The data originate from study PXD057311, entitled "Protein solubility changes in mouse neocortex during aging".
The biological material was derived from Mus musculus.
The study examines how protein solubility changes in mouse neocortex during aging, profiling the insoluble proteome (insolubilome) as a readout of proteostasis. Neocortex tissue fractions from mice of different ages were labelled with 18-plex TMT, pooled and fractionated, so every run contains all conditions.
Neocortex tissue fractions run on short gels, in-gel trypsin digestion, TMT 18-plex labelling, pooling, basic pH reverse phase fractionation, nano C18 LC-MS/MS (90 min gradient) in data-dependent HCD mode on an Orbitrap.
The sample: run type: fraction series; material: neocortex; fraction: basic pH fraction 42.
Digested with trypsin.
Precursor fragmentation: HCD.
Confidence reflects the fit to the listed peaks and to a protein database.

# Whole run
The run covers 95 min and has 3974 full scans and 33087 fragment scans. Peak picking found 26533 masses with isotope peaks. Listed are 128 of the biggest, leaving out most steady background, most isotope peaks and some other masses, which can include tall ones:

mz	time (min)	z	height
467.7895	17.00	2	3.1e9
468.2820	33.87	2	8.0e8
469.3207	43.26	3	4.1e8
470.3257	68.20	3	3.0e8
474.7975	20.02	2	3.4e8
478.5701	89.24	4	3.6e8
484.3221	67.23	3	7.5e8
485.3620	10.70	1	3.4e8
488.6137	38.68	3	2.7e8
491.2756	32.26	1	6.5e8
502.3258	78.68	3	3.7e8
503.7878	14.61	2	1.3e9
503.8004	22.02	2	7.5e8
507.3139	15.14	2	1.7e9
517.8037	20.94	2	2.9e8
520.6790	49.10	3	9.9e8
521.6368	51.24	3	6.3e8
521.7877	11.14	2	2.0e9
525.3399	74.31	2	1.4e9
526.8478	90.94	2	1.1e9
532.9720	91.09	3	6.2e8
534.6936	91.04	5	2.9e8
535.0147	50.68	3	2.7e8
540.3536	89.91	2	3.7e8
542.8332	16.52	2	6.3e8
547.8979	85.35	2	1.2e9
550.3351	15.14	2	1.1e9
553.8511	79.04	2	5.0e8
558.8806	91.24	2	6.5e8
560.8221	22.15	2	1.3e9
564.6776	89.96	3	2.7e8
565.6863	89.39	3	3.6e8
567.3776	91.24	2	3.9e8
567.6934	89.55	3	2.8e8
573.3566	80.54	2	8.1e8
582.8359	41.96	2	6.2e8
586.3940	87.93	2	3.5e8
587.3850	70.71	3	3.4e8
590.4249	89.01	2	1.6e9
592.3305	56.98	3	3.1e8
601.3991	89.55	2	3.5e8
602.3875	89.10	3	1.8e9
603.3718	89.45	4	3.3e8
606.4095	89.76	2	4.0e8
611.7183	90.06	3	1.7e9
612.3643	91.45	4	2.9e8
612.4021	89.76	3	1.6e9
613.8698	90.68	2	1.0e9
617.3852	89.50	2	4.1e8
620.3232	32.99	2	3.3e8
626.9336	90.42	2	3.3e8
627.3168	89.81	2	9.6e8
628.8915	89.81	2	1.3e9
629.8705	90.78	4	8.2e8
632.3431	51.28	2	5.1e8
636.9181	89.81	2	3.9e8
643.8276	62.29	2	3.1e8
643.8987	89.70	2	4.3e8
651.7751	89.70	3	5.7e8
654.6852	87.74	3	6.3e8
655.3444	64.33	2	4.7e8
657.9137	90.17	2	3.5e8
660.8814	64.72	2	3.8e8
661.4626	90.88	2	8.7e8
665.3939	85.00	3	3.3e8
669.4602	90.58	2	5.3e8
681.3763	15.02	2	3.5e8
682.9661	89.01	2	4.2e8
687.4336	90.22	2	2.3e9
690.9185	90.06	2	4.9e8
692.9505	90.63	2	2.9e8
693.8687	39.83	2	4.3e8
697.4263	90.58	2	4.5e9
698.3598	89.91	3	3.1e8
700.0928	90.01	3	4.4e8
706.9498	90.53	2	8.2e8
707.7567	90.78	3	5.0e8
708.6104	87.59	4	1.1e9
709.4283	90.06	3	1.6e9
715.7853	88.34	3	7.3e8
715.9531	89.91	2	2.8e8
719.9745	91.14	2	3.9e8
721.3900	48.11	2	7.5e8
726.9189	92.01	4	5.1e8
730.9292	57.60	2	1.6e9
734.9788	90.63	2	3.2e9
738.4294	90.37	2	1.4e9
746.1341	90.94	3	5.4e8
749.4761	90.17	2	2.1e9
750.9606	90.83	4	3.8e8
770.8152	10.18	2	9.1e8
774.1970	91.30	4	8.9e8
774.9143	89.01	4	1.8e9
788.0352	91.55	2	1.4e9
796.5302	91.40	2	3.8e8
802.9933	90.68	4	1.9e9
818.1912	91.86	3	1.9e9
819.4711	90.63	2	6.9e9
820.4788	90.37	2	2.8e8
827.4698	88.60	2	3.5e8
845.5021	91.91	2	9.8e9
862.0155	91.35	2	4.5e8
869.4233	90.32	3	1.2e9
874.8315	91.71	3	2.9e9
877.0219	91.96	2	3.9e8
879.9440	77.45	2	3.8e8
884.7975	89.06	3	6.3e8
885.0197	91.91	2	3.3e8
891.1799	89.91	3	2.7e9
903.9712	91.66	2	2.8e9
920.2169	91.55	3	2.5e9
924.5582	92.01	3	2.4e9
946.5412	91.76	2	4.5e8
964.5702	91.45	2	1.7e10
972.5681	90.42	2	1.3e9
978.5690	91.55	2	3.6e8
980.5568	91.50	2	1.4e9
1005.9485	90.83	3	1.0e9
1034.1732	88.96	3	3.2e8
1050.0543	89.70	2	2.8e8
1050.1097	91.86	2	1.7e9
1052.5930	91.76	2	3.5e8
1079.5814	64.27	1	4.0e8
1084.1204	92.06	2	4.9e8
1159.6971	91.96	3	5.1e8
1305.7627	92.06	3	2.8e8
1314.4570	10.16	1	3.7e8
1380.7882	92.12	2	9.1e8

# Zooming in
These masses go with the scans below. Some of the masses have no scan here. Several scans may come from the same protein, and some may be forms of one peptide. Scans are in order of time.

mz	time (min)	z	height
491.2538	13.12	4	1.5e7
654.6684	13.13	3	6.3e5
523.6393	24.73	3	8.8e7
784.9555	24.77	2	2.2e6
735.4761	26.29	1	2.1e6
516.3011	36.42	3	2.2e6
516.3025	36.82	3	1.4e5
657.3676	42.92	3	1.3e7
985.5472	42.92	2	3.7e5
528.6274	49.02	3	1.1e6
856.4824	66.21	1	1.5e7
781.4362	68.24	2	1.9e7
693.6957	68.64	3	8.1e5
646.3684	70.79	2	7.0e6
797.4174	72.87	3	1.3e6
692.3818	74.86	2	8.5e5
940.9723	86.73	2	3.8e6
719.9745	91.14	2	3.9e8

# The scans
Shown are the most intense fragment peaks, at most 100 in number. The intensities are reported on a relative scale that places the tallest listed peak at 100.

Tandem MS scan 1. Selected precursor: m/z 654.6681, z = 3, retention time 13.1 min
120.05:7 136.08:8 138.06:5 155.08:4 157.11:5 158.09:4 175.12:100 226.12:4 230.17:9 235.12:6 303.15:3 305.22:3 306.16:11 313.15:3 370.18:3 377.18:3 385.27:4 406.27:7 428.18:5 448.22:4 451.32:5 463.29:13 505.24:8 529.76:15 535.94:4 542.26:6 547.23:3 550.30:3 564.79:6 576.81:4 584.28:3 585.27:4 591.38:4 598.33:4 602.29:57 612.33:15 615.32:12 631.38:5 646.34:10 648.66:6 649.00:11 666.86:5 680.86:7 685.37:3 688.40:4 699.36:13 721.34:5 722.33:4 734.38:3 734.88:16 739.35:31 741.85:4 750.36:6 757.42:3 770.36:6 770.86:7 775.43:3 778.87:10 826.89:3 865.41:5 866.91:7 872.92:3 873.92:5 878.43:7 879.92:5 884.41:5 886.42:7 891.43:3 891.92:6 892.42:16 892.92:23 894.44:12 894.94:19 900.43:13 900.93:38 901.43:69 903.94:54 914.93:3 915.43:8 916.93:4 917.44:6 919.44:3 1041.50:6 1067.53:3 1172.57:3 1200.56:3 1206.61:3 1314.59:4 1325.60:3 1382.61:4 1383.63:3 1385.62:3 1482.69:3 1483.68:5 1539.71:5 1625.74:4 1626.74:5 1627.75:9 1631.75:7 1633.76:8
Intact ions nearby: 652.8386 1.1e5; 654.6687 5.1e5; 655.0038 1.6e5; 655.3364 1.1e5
Annotated peaks: 175.12: y1 | 602.29: y6 | 739.35: y7 | 894.94: b15++ isotope | 529.76: y9++ | 612.33: b9++ | 463.29: b2 | 894.44: b15++ | 649.00: precursor-NH3+++ | 778.87: y15++ | 136.08: imm. Y | 505.24: y5 | 680.86: b10++ | 406.27: b1 | 878.43: y8-NH3 | 770.86: y15-NH3++ isotope | 1041.50: y9-NH3 | 235.12: internal HP | 750.36: y14++ | 648.66: precursor-H2O+++ | 770.36: y15-NH3++ | 157.11: y1-H2O | 631.38: b4 | 428.18: internal PGASD | 721.34: y7-H2O | 1539.71: y15-NH3 | 1483.68: y14-NH3 isotope | 688.40: b5 | 585.27: y6-NH3 | 1314.59: y12-NH3 | 155.08: internal GP | 448.22: y4 | 226.12: internal GPA | 158.09: y1-NH3 | 722.33: y7-NH3 | 741.85: y14-NH3++ | 305.22: tag ion | 370.18: y7++ | 775.43: b6 | 1482.69: y14-NH3 | 584.28: y6-H2O | 1206.61: b9-NH3 | 377.18: y3 | 757.42: b6-H2O | 1385.62: y13-NH3 | 313.15: internal PAGS
Candidate sequences: {"[TMTpro]-TGPAGSEYRHPGASDR": "99%"}

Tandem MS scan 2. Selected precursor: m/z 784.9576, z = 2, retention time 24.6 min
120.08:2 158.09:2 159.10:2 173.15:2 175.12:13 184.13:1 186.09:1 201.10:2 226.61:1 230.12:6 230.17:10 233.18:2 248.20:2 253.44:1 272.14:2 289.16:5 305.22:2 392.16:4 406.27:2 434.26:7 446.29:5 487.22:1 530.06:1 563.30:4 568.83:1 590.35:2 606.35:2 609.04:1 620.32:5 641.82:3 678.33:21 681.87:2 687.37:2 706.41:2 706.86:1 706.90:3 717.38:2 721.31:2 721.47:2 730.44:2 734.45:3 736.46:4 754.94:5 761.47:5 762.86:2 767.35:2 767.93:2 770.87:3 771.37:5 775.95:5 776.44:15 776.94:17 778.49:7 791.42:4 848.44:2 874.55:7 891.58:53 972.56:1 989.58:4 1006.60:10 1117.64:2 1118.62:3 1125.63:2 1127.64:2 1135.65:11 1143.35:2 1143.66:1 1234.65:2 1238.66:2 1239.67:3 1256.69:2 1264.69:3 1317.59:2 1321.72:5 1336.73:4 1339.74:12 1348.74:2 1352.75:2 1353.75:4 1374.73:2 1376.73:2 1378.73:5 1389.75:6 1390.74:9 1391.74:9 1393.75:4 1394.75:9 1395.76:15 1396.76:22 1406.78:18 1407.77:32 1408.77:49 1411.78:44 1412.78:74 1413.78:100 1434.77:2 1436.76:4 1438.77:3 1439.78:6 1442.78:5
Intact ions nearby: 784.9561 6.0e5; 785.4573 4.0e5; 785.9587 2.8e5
Annotated peaks: 891.58: y5 | 678.33: b3 | 776.94: precursor-NH3++ isotope | 776.44: precursor-NH3++ | 175.12: y1 | 1135.65: y7 | 1006.60: y6 | 778.49: y4 | 874.55: y5-NH3 | 434.26: b1 | 761.47: y4-NH3 | 775.95: precursor-H2O++ | 289.16: y2 | 446.29: y5++ | 989.58: y6-NH3 | 563.30: b2 | 791.42: b4 | 1118.62: y7-NH3 | 406.27: a1 | 305.22: tag ion | 1117.64: y7-H2O | 848.44: b5 | 272.14: y2-NH3 | 158.09: y1-NH3 | 721.47: y3
Candidate sequences: {"[TMTpro]-EEDIGK[TMTpro]NR": "99%"}

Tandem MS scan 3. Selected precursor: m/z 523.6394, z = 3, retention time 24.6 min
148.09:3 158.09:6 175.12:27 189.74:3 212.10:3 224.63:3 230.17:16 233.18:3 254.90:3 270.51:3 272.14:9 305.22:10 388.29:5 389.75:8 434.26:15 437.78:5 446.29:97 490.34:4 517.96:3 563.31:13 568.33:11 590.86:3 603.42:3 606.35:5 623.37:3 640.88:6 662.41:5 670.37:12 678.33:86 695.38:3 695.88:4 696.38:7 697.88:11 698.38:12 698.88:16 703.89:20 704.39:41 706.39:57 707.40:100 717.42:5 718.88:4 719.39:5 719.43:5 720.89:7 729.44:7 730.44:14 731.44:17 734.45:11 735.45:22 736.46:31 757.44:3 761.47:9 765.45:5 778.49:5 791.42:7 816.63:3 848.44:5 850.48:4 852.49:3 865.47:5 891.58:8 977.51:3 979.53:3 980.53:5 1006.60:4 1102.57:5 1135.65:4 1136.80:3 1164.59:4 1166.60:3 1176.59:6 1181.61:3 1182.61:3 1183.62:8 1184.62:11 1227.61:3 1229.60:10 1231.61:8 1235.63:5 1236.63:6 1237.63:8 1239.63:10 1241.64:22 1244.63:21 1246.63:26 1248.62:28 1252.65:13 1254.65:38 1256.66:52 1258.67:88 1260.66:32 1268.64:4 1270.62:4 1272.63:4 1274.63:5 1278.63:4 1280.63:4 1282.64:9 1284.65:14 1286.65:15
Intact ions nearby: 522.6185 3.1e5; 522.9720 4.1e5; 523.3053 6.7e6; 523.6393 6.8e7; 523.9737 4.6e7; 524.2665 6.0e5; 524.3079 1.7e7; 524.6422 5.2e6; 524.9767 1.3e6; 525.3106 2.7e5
The same neutral mass as scan 2, in a different charge state and at about the same time. Recurring here: that scan's b4, b5, y1, y4, y5, y5++, y6 and y7.
Annotated peaks: 446.29: y5++ | 678.33: b3 | 175.12: y1 | 434.26: b1 | 563.31: b2 | 568.33: y7++ | 305.22: tag ion | 272.14: y2-NH3 | 761.47: y4-NH3 | 389.75: y4++ | 891.58: y5 | 791.42: b4 | 640.88: b6++ | 158.09: y1-NH3 | 778.49: y4 | 848.44: b5 | 437.78: y5-NH3++ | 1135.65: y7 | 1006.60: y6 | 517.96: precursor-NH3+++ | 603.42: internal IGK[TMTpro]
Candidate sequences: {"[TMTpro]-EEDIGK[TMTpro]NR": "99%"}

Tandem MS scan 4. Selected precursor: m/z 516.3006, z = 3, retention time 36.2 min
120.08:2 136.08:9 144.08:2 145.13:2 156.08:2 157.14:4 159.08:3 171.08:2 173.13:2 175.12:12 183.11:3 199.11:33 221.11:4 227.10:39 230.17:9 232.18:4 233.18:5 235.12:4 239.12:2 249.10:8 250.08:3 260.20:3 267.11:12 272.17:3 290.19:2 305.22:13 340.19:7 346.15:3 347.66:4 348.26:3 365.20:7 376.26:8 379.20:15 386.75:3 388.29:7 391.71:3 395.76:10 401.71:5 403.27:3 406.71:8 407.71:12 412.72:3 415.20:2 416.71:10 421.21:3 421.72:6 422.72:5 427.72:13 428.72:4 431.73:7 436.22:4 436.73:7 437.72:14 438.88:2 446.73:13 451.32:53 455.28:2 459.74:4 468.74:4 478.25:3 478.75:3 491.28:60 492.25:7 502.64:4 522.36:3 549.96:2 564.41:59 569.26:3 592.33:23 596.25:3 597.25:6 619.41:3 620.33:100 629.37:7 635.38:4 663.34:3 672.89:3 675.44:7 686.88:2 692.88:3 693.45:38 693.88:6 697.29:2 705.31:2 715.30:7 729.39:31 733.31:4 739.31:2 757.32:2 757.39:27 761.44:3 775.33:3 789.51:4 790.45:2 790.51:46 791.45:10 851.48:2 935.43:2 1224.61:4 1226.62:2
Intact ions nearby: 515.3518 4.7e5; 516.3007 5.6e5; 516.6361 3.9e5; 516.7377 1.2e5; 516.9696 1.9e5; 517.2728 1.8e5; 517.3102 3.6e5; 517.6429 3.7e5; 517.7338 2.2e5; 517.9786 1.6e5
Annotated peaks: 620.33: b3 | 491.28: b2 | 564.41: y2 | 451.32: y1 | 790.51: y4 | 227.10: internal PE | 693.45: y3 | 199.11: internal PE-CO | 729.39: a4 | 757.39: b4 | 592.33: a3 | 379.20: b4++ | 427.72: b5++ | 305.22: tag ion | 267.11: internal EH | 395.76: y4++ | 249.10: internal EH-H2O | 376.26: b1 | 492.25: b6++ | 340.19: internal PEL | 675.44: y3-H2O | 235.12: internal HP | 386.75: y4-H2O++ | 348.26: a1 | 455.28: y5-H2O++ | 239.12: internal EH-CO
Candidate sequences: {"[TMTpro]-ADEHPELK[TMTpro]": "98%"}

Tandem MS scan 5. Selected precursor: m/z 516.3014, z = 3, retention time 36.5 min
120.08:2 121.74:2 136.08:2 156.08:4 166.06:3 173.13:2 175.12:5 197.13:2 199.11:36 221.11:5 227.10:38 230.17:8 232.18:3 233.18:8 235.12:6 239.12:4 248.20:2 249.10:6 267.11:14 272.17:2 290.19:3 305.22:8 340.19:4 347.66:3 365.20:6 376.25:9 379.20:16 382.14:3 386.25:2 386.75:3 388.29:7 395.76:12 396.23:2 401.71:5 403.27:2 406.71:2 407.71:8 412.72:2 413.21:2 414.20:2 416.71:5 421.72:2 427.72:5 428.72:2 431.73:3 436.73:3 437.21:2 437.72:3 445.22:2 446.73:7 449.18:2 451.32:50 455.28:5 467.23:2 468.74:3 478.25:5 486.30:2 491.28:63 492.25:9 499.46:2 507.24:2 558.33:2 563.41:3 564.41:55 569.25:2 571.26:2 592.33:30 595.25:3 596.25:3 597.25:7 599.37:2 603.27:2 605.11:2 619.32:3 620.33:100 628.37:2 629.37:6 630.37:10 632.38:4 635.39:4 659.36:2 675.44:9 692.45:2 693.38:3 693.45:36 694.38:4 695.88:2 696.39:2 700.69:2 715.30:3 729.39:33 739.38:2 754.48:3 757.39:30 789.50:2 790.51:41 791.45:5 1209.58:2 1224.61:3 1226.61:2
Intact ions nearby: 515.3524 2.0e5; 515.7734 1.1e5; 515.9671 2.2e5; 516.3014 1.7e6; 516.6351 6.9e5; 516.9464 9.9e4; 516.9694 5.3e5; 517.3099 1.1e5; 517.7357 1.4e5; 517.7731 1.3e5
The same precursor as scan 4 and at about the same time. Recurring here: scan 4's b4++, b5++, b6++, y1, y2, y3, y4 and y4++.
Annotated peaks: 620.33: b3 | 491.28: b2 | 564.41: y2 | 451.32: y1 | 790.51: y4 | 227.10: internal PE | 199.11: internal PE-CO | 693.45: y3 | 729.39: a4 | 592.33: a3 | 757.39: b4 | 379.20: b4++ | 267.11: internal EH | 395.76: y4++ | 675.44: y3-H2O | 492.25: b6++ | 376.25: b1 | 305.22: tag ion | 249.10: internal EH-H2O | 235.12: internal HP | 427.72: b5++ | 455.28: y5-H2O++ | 340.19: internal PEL | 239.12: internal EH-CO | 386.75: y4-H2O++ | 382.14: internal DEH | 739.38: b4-H2O
Candidate sequences: {"[TMTpro]-ADEHPELK[TMTpro]": "95%"}

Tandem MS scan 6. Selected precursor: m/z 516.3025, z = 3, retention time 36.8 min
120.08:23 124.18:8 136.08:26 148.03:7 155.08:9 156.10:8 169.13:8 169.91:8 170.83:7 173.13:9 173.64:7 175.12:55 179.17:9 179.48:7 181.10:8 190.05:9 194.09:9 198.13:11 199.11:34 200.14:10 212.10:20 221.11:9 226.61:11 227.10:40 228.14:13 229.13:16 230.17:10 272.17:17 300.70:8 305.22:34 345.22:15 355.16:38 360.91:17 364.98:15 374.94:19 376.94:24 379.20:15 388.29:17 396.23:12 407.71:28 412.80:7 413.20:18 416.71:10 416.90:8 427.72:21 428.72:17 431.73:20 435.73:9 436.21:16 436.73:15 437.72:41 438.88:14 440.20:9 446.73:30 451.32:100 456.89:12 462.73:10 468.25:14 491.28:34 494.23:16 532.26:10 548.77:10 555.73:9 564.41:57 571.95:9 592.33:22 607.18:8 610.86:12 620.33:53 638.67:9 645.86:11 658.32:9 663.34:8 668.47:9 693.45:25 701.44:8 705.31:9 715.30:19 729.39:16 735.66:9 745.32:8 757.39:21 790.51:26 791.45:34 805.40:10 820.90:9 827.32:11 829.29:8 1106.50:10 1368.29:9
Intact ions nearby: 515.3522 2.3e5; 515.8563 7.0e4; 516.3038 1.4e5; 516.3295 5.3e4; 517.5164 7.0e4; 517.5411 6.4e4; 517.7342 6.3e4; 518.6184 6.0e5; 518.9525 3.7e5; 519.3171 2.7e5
The same precursor as scan 5 and at about the same time. Recurring here: scan 5's b3, b4, b4++, b5++, y1, y2, y3 and y4.
Annotated peaks: 451.32: y1 | 564.41: y2 | 620.33: b3 | 491.28: b2 | 305.22: tag ion | 790.51: y4 | 693.45: y3 | 592.33: a3 | 757.39: b4 | 427.72: b5++ | 729.39: a4 | 379.20: b4++
Candidate sequences: {"[TMTpro]-ADEHPELK[TMTpro]": "80%", "another sequence or form": "20%"}

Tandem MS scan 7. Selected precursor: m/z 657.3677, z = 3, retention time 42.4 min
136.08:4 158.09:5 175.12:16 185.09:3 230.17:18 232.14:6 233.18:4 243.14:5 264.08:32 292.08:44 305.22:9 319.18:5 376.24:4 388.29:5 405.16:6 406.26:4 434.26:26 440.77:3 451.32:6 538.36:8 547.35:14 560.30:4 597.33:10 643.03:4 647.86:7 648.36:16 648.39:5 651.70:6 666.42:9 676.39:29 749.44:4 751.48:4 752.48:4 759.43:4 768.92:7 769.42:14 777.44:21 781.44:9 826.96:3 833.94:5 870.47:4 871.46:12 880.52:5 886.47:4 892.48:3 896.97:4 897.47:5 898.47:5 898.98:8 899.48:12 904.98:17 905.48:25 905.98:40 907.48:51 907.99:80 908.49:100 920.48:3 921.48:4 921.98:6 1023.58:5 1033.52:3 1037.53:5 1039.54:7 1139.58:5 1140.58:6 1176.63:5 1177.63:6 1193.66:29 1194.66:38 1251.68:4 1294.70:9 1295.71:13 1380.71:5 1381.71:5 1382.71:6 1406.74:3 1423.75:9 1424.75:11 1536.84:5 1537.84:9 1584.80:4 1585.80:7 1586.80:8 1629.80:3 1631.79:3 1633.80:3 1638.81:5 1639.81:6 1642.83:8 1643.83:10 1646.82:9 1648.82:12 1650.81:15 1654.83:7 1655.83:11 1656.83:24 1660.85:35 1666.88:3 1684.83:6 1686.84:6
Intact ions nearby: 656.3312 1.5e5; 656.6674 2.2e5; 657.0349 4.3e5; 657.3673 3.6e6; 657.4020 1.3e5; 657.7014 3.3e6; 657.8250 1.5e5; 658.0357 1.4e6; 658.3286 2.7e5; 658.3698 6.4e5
Annotated peaks: 1194.66: y8 isotope | 676.39: b3 | 1193.66: y8 | 434.26: b1 | 777.44: b4 | 175.12: y1 | 547.35: b2 | 1295.71: y9 isotope | 1424.75: y10 isotope | 597.33: y8++ | 305.22: tag ion | 1423.75: y10 | 1294.70: y9 | 1537.84: y11 isotope | 768.92: y11++ | 647.86: y9++ | 232.14: y2 | 1177.63: y8-NH3 isotope | 158.09: y1-NH3 | 319.18: y3 | 1536.84: y11 | 1176.63: y8-NH3 | 648.39: a3 | 880.52: y5 | 759.43: b4-H2O | 406.26: a1 | 751.48: y4 | 376.24: y4++ | 749.44: a4 | 440.77: y5++
Candidate sequences: {"[TMTpro]-ELETPSEEK[TMTpro]SGR": "99%"}

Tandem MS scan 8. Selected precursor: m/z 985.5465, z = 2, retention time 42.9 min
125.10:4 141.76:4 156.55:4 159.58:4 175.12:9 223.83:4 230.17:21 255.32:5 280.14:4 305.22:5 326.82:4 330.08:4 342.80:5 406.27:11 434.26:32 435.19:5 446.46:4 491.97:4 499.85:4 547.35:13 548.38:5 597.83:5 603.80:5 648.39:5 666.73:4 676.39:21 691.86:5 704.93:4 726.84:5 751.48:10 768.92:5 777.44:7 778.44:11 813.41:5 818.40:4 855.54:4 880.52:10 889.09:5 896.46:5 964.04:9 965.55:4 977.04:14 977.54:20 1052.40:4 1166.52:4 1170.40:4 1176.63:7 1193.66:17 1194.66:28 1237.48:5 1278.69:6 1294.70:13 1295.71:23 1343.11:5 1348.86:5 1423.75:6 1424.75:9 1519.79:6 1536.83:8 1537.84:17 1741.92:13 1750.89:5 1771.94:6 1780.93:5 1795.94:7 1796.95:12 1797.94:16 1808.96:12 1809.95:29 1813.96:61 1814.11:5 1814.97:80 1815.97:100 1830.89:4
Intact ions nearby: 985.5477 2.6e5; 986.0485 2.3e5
Same neutral mass as scan 7, at another charge. Recurring here: that scan's y1, y4, y5, y8, y9, y10, y11 and y11++.
Annotated peaks: 434.26: b1 | 676.39: b3 | 977.54: precursor-NH3++ isotope | 1193.66: y8 | 977.04: precursor-NH3++ | 1294.70: y9 | 547.35: b2 | 406.27: a1 | 880.52: y5 | 751.48: y4 | 1424.75: y10 isotope | 175.12: y1 | 1536.83: y11 | 777.44: b4 | 1176.63: y8-NH3 | 1423.75: y10 | 305.22: tag ion | 768.92: y11++ | 648.39: a3
Candidate sequences: {"[TMTpro]-ELETPSEEK[TMTpro]SGR": "99%"}

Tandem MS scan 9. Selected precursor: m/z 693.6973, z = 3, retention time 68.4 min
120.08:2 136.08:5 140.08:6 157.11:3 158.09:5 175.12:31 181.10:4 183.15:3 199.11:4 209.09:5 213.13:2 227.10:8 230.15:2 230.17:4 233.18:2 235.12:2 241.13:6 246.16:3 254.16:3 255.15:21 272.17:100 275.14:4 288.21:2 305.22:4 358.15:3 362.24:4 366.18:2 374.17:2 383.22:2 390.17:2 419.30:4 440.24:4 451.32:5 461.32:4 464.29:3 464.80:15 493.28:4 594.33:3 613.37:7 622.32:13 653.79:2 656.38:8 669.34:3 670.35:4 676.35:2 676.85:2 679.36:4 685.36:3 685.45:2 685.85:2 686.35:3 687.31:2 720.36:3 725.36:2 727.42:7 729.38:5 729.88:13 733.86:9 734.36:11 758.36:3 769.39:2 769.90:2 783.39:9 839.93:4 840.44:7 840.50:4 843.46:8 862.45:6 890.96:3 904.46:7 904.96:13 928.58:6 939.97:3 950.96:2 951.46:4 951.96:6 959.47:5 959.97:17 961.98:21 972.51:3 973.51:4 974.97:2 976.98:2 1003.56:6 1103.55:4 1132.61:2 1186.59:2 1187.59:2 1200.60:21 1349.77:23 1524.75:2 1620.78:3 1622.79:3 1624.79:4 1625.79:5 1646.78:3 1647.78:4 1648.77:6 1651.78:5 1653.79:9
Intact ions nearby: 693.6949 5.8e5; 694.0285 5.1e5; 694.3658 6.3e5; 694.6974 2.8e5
Annotated peaks: 272.17: y2 | 175.12: y1 | 1200.60: y10 | 255.15: y2-NH3 | 622.32: b3 | 904.96: b13++ isotope | 734.36: b10++ isotope | 733.86: b10++ | 783.39: b11++ | 227.10: internal EP | 843.46: y7 | 613.37: y5 | 904.46: b13++ | 840.44: b12++ isotope | 862.45: b5-NH3 | 158.09: y1-NH3 | 209.09: internal EP-H2O | 729.38: y12++ | 839.93: b12++ | 305.22: tag ion | 440.24: b5++ | 1103.55: y9 | 493.28: b2 | 362.24: b1 | 199.11: internal EP-CO | 972.51: y8 | 254.16: y2-H2O | 669.34: b9++ | 157.11: y1-H2O | 594.33: a3 | 358.15: internal PME | 687.31: internal PMETEV
Candidate sequences: {"[TMTpro]-GMETRPMETEVLEPR": "99%"}

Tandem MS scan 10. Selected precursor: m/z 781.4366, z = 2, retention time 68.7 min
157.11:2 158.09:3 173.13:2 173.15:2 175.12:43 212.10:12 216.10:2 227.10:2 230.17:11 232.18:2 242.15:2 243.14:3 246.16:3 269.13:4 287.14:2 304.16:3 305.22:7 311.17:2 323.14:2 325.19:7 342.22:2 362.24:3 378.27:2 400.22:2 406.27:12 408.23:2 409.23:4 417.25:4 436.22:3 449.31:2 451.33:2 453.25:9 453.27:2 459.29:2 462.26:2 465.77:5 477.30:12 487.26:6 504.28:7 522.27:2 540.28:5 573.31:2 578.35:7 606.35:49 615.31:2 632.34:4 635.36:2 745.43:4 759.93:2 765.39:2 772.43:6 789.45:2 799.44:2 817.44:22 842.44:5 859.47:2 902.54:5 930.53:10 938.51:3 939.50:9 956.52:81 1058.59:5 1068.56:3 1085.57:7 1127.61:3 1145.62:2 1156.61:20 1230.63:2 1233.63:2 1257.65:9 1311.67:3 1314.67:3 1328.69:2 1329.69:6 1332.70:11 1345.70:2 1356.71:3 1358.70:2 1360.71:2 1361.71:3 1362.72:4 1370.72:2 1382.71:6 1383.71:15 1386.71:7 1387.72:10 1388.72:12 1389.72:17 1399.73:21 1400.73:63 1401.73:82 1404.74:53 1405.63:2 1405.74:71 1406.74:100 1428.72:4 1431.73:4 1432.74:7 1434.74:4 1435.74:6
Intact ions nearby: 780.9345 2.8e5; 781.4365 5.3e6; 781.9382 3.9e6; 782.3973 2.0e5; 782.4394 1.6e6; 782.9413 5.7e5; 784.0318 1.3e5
Annotated peaks: 956.52: y8 | 606.35: b3 | 175.12: y1 | 817.44: b5 | 1156.61: y10 | 477.30: b2 | 406.27: b1 | 930.53: b6 | 453.25: internal PNLQ | 939.50: y8-NH3 | 578.35: a3 | 504.28: y4 | 1085.57: y9 | 305.22: tag ion | 325.19: internal PNL | 772.43: precursor-H2O++ | 487.26: y4-NH3 | 842.44: y7-NH3 | 1058.59: b7 | 540.28: internal PNLQS | 902.54: a6 | 417.25: y3 | 632.34: y5 | 745.43: y6 | 158.09: y1-NH3 | 1127.61: b8-H2O | 938.51: y8-H2O | 304.16: y2 | 1370.72: b10-NH3 | 287.14: y2-NH3 | 615.31: y5-NH3 | 789.45: a5 | 859.47: y7 | 157.11: y1-H2O | 459.29: b2-H2O | 378.27: a1 | 799.44: b5-H2O | 400.22: y3-NH3 | 449.31: a2 | 1145.62: b8
Candidate sequences: {"[TMTpro]-TAEPNLQSLER": "99%"}

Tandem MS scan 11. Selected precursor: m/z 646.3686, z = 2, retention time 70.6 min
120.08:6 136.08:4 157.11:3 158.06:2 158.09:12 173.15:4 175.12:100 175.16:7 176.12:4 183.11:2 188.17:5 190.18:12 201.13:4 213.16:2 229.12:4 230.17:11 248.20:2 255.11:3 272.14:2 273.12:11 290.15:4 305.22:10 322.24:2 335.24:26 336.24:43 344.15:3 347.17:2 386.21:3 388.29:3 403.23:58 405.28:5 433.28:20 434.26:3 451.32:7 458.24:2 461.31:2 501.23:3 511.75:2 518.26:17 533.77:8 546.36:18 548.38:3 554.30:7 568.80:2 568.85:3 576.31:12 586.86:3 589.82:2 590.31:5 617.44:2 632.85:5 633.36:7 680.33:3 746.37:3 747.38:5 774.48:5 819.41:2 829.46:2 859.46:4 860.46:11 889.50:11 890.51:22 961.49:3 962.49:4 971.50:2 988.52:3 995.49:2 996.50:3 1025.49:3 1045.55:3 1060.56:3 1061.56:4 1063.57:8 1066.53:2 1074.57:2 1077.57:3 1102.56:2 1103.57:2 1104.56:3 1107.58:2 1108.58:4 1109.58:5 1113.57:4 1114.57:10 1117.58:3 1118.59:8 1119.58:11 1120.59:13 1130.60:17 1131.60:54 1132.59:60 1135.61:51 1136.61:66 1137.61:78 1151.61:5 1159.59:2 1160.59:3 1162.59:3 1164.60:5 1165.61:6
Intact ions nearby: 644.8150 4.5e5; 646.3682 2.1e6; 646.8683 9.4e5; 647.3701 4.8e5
Annotated peaks: 175.12: y1 | 403.23: y3 | 433.28: b1 | 546.36: b2 | 518.26: y4 | 158.09: y1-NH3 | 889.50: b5 | 273.12: y2-NH3 | 305.22: tag ion | 774.48: b4 | 405.28: a1 | 290.15: y2 | 859.46: y7 | 501.23: y4-NH3 | 344.15: internal VED | 386.21: y3-NH3 | 157.11: y1-H2O | 746.37: y6 | 272.14: y2-H2O | 617.44: a3
Candidate sequences: {"[TMTpro]-QLVEDLDR": "99%"}

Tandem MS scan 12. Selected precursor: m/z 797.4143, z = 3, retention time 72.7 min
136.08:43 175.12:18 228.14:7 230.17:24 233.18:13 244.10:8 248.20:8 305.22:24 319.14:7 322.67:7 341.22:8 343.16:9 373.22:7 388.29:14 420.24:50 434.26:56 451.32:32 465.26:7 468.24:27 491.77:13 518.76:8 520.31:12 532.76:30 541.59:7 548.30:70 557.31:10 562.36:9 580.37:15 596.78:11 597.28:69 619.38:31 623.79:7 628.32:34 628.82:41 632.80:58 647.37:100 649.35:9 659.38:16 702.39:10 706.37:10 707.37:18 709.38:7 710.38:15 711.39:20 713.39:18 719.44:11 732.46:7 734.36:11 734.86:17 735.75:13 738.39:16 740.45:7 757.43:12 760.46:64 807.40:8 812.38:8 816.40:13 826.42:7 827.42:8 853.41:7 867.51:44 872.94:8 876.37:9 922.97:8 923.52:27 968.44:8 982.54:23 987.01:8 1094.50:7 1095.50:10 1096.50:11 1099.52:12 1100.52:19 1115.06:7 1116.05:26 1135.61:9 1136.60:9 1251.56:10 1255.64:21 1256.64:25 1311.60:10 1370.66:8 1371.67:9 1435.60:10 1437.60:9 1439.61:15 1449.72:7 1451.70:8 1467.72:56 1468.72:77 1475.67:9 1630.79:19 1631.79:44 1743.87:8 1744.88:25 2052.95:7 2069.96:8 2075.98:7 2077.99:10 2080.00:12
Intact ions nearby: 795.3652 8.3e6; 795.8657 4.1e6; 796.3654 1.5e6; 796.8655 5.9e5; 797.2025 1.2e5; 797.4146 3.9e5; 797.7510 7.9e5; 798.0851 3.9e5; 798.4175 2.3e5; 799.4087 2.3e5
Annotated peaks: 647.37: b3 | 1468.72: y10 isotope | 548.30: b2 | 760.46: b4 | 434.26: y4++ | 1467.72: y10 | 420.24: b1 | 867.51: y4 | 136.08: imm. Y | 628.82: y8++ isotope | 628.32: y8++ | 451.32: y1 | 619.38: a3 | 923.52: b5 | 1256.64: y8 isotope | 305.22: tag ion | 982.54: y5 | 1255.64: y8 | 1630.79: y11 | 734.86: y10++ isotope | 580.37: y2 | 491.77: y5++ | 520.31: a2 | 719.44: y3-NH3 | 734.36: y10++ | 1136.60: b7 isotope | 1135.61: b7 | 562.36: y2-H2O | 1371.67: y9 isotope | 1743.87: y12 | 1370.66: y9 | 341.22: internal QVI | 228.14: internal QV | 732.46: a4 | 1449.72: y10-H2O
Candidate sequences: {"[TMTpro]-DQVIYPDSADDMREK[TMTpro]": "99%"}

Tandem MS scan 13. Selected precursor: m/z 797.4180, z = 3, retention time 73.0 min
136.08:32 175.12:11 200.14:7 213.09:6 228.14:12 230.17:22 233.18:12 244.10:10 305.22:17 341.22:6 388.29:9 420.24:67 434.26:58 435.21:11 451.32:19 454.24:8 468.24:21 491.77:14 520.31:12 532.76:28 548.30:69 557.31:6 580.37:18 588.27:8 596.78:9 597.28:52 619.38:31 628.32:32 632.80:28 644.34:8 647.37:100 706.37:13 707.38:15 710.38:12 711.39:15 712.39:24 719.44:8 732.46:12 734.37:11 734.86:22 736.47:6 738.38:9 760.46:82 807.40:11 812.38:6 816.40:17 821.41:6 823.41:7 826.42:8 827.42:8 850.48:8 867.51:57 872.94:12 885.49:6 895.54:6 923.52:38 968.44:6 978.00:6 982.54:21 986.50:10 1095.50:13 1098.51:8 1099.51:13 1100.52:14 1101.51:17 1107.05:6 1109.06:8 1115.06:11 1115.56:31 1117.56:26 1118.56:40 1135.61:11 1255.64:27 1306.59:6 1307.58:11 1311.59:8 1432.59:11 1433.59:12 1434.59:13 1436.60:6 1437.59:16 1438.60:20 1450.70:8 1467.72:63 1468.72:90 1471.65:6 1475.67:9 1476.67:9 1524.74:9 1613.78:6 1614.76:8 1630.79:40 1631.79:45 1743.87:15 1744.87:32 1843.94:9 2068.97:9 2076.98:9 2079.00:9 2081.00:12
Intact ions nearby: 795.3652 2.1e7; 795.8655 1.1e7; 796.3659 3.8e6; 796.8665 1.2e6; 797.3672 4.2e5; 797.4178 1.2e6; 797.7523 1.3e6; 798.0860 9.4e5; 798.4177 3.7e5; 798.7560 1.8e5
The same precursor as scan 12 and at about the same time. The peaks in common include that scan's y5, y5++, y8, y8++, y10, y10++, y11 and y12.
Annotated peaks: 647.37: b3 | 1468.72: y10 isotope | 760.46: b4 | 548.30: b2 | 420.24: b1 | 1467.72: y10 | 434.26: y4++ | 867.51: y4 | 1631.79: y11 isotope | 1630.79: y11 | 923.52: b5 | 1744.87: y12 isotope | 628.32: y8++ | 136.08: imm. Y | 619.38: a3 | 1255.64: y8 | 982.54: y5 | 451.32: y1 | 580.37: y2 | 305.22: tag ion | 1743.87: y12 | 491.77: y5++ | 732.46: a4 | 228.14: internal QV | 520.31: a2 | 734.37: y10++ | 1135.61: b7 | 1450.70: y10-NH3 | 850.48: y4-NH3 | 719.44: y3-NH3 | 200.14: internal QV-CO | 213.09: internal PD | 341.22: internal QVI | 736.47: y3
Candidate sequences: {"[TMTpro]-DQVIYPDSADDMREK[TMTpro]": "99%"}

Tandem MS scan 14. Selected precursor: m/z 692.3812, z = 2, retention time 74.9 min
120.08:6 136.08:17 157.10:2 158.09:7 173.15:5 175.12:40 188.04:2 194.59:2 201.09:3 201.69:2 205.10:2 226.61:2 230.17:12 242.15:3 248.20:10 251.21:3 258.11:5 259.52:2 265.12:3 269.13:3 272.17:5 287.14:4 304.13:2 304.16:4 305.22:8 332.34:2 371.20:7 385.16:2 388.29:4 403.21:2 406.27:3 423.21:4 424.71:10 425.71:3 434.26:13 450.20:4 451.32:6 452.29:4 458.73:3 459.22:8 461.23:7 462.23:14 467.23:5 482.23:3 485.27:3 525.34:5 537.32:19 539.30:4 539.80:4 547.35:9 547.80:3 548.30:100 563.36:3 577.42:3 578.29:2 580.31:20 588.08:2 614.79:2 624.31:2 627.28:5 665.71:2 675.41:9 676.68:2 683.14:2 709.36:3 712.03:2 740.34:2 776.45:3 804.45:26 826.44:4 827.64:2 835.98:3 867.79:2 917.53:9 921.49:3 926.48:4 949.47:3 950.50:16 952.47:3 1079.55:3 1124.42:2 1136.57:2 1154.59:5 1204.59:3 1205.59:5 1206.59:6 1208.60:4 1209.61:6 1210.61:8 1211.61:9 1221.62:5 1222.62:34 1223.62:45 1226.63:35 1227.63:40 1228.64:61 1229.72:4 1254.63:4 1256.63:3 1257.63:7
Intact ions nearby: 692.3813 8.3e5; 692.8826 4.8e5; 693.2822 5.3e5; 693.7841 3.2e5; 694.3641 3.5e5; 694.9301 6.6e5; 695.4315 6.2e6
Annotated peaks: 175.12: y1 | 804.45: b4 | 580.31: y4 | 136.08: imm. Y | 950.50: y7 | 434.26: b1 | 917.53: b5 | 675.41: b3 | 547.35: b2 | 305.22: tag ion | 371.20: internal LQE | 158.09: y1-NH3 | 467.23: y3 | 304.16: y2 | 450.20: y3-NH3 | 287.14: y2-NH3 | 776.45: a4 | 406.27: a1 | 709.36: y5
Candidate sequences: {"[TMTpro]-ELQELYER": "99%"}

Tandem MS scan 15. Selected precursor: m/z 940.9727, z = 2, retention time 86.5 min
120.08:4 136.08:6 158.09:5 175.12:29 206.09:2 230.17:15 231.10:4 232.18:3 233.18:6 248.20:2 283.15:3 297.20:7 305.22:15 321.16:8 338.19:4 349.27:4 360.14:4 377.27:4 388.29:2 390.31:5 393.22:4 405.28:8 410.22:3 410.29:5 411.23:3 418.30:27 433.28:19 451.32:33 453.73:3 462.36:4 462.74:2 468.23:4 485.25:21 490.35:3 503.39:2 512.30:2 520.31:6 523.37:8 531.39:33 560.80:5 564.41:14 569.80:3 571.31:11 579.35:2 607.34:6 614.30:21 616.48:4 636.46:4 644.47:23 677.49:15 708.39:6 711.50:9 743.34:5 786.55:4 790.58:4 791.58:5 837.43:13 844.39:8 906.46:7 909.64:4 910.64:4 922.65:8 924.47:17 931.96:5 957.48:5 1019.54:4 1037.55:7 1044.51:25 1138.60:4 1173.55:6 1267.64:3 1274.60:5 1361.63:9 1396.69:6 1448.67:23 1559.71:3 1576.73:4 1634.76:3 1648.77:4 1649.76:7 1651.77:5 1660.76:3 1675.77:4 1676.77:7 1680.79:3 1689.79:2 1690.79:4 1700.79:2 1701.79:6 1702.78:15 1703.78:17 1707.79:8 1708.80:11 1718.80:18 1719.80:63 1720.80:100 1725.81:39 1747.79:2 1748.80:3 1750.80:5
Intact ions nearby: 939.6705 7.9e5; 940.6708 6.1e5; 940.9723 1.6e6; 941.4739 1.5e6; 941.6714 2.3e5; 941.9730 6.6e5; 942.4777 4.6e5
Annotated peaks: 175.12: y1 | 1044.51: y8 | 1448.67: y12 | 614.30: y4 | 485.25: y3 | 433.28: b1 | 924.47: b6 | 305.22: tag ion | 837.43: b5 | 1361.63: y11 | 405.28: a1 | 321.16: y2-NH3 | 844.39: y6 | 1037.55: b7 | 906.46: b6-H2O | 1173.55: y9 | 708.39: b4 | 136.08: imm. Y | 607.34: b3 | 520.31: b2 | 1396.69: b10 | 1274.60: y10 | 743.34: y5 | 931.96: precursor-H2O++ | 158.09: y1-NH3 | 957.48: y7 | 1019.54: b7-H2O | 360.14: internal TEE | 338.19: y2 | 120.08: imm. F | 468.23: y3-NH3 | 1138.60: b8 | 1690.79: b12-NH3 isotope | 1267.64: b9 | 579.35: a3 | 1689.79: b12-NH3
Candidate sequences: {"[TMTpro]-QSSTESITEEFYR": "99%"}

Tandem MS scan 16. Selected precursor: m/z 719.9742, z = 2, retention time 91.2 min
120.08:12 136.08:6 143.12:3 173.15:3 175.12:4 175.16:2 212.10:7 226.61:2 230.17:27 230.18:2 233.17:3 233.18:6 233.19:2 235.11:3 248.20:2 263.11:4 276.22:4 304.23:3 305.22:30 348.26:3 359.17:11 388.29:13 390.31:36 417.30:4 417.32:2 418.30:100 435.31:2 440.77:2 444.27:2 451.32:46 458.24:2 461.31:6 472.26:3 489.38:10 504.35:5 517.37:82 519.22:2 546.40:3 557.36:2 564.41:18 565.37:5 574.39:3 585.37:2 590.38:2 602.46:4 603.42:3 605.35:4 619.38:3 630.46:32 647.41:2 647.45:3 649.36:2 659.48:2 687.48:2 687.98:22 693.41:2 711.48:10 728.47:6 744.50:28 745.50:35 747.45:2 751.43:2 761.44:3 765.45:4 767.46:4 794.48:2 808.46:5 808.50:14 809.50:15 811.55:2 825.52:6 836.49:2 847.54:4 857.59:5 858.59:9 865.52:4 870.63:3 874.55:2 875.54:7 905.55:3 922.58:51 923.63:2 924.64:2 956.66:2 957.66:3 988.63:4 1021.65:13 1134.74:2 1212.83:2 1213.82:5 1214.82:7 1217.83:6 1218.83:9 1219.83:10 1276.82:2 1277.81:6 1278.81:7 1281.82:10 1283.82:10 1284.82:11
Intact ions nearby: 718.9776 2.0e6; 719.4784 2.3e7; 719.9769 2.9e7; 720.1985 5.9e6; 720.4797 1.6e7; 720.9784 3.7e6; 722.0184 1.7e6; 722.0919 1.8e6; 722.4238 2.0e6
Annotated peaks: 418.30: b1 | 517.37: b2 | 922.58: y5 | 451.32: y1 | 390.31: a1 | 305.22: tag ion | 564.41: y2 | 809.50: y4-NH3 isotope | 808.50: y4-NH3 | 1021.65: y6 | 120.08: imm. F | 359.17: internal PNF | 489.38: a2 | 711.48: y3 | 875.54: b5 | 212.10: internal PN | 825.52: y4 | 728.47: b4 | 847.54: a5 | 988.63: b6 | 546.40: y2-H2O | 905.55: y5-NH3 | 472.26: internal PNFI | 458.24: internal VPNF
Candidate sequences: {"[TMTpro]-IVPNFIK[TMTpro]": "99%"}

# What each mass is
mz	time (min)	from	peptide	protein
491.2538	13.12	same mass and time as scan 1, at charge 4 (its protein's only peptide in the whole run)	[TMTpro]-TGPAGSEYRHPGASDR	Plrg1 (rests on one peptide)
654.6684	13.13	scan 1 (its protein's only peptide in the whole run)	[TMTpro]-TGPAGSEYRHPGASDR	Plrg1 (rests on one peptide)
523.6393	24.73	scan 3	[TMTpro]-EEDIGK[TMTpro]NR	Uba1 (or a close relative)
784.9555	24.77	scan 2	[TMTpro]-EEDIGK[TMTpro]NR	Uba1 (or a close relative)
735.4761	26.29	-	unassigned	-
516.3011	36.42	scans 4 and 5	[TMTpro]-ADEHPELK[TMTpro]	Sphkap
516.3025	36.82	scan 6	[TMTpro]-ADEHPELK[TMTpro] (uncertain)	Sphkap, if the peptide is right
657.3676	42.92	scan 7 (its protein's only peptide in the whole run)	[TMTpro]-ELETPSEEK[TMTpro]SGR	Bcan (rests on one peptide)
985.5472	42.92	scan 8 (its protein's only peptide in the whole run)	[TMTpro]-ELETPSEEK[TMTpro]SGR	Bcan (rests on one peptide)
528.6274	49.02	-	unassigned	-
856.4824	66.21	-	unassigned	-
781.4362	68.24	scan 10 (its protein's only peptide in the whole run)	[TMTpro]-TAEPNLQSLER	Ttyh3 (rests on one peptide)
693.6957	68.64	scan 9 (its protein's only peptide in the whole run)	[TMTpro]-GMETRPMETEVLEPR	Cstf2t (rests on one peptide)
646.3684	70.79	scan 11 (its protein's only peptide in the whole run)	[TMTpro]-QLVEDLDR	Fgfr3 (or a close relative) (rests on one peptide)
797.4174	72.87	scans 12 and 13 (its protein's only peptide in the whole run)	[TMTpro]-DQVIYPDSADDMREK[TMTpro]	Abcd2 (rests on one peptide)
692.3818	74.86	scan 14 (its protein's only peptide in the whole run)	[TMTpro]-ELQELYER	Wnk3 (rests on one peptide)
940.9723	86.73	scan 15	[TMTpro]-QSSTESITEEFYR	Sphkap
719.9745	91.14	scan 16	[TMTpro]-IVPNFIK[TMTpro]	Lancl2

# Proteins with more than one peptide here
- Scans 4, 5 and 15: 2 peptides of A-kinase anchor protein SPHKAP (Sphkap, Q6NSW3). These scans cover residues 992-999 and 1169-1181 of its 1687 residues. Scan 6 may belong here too.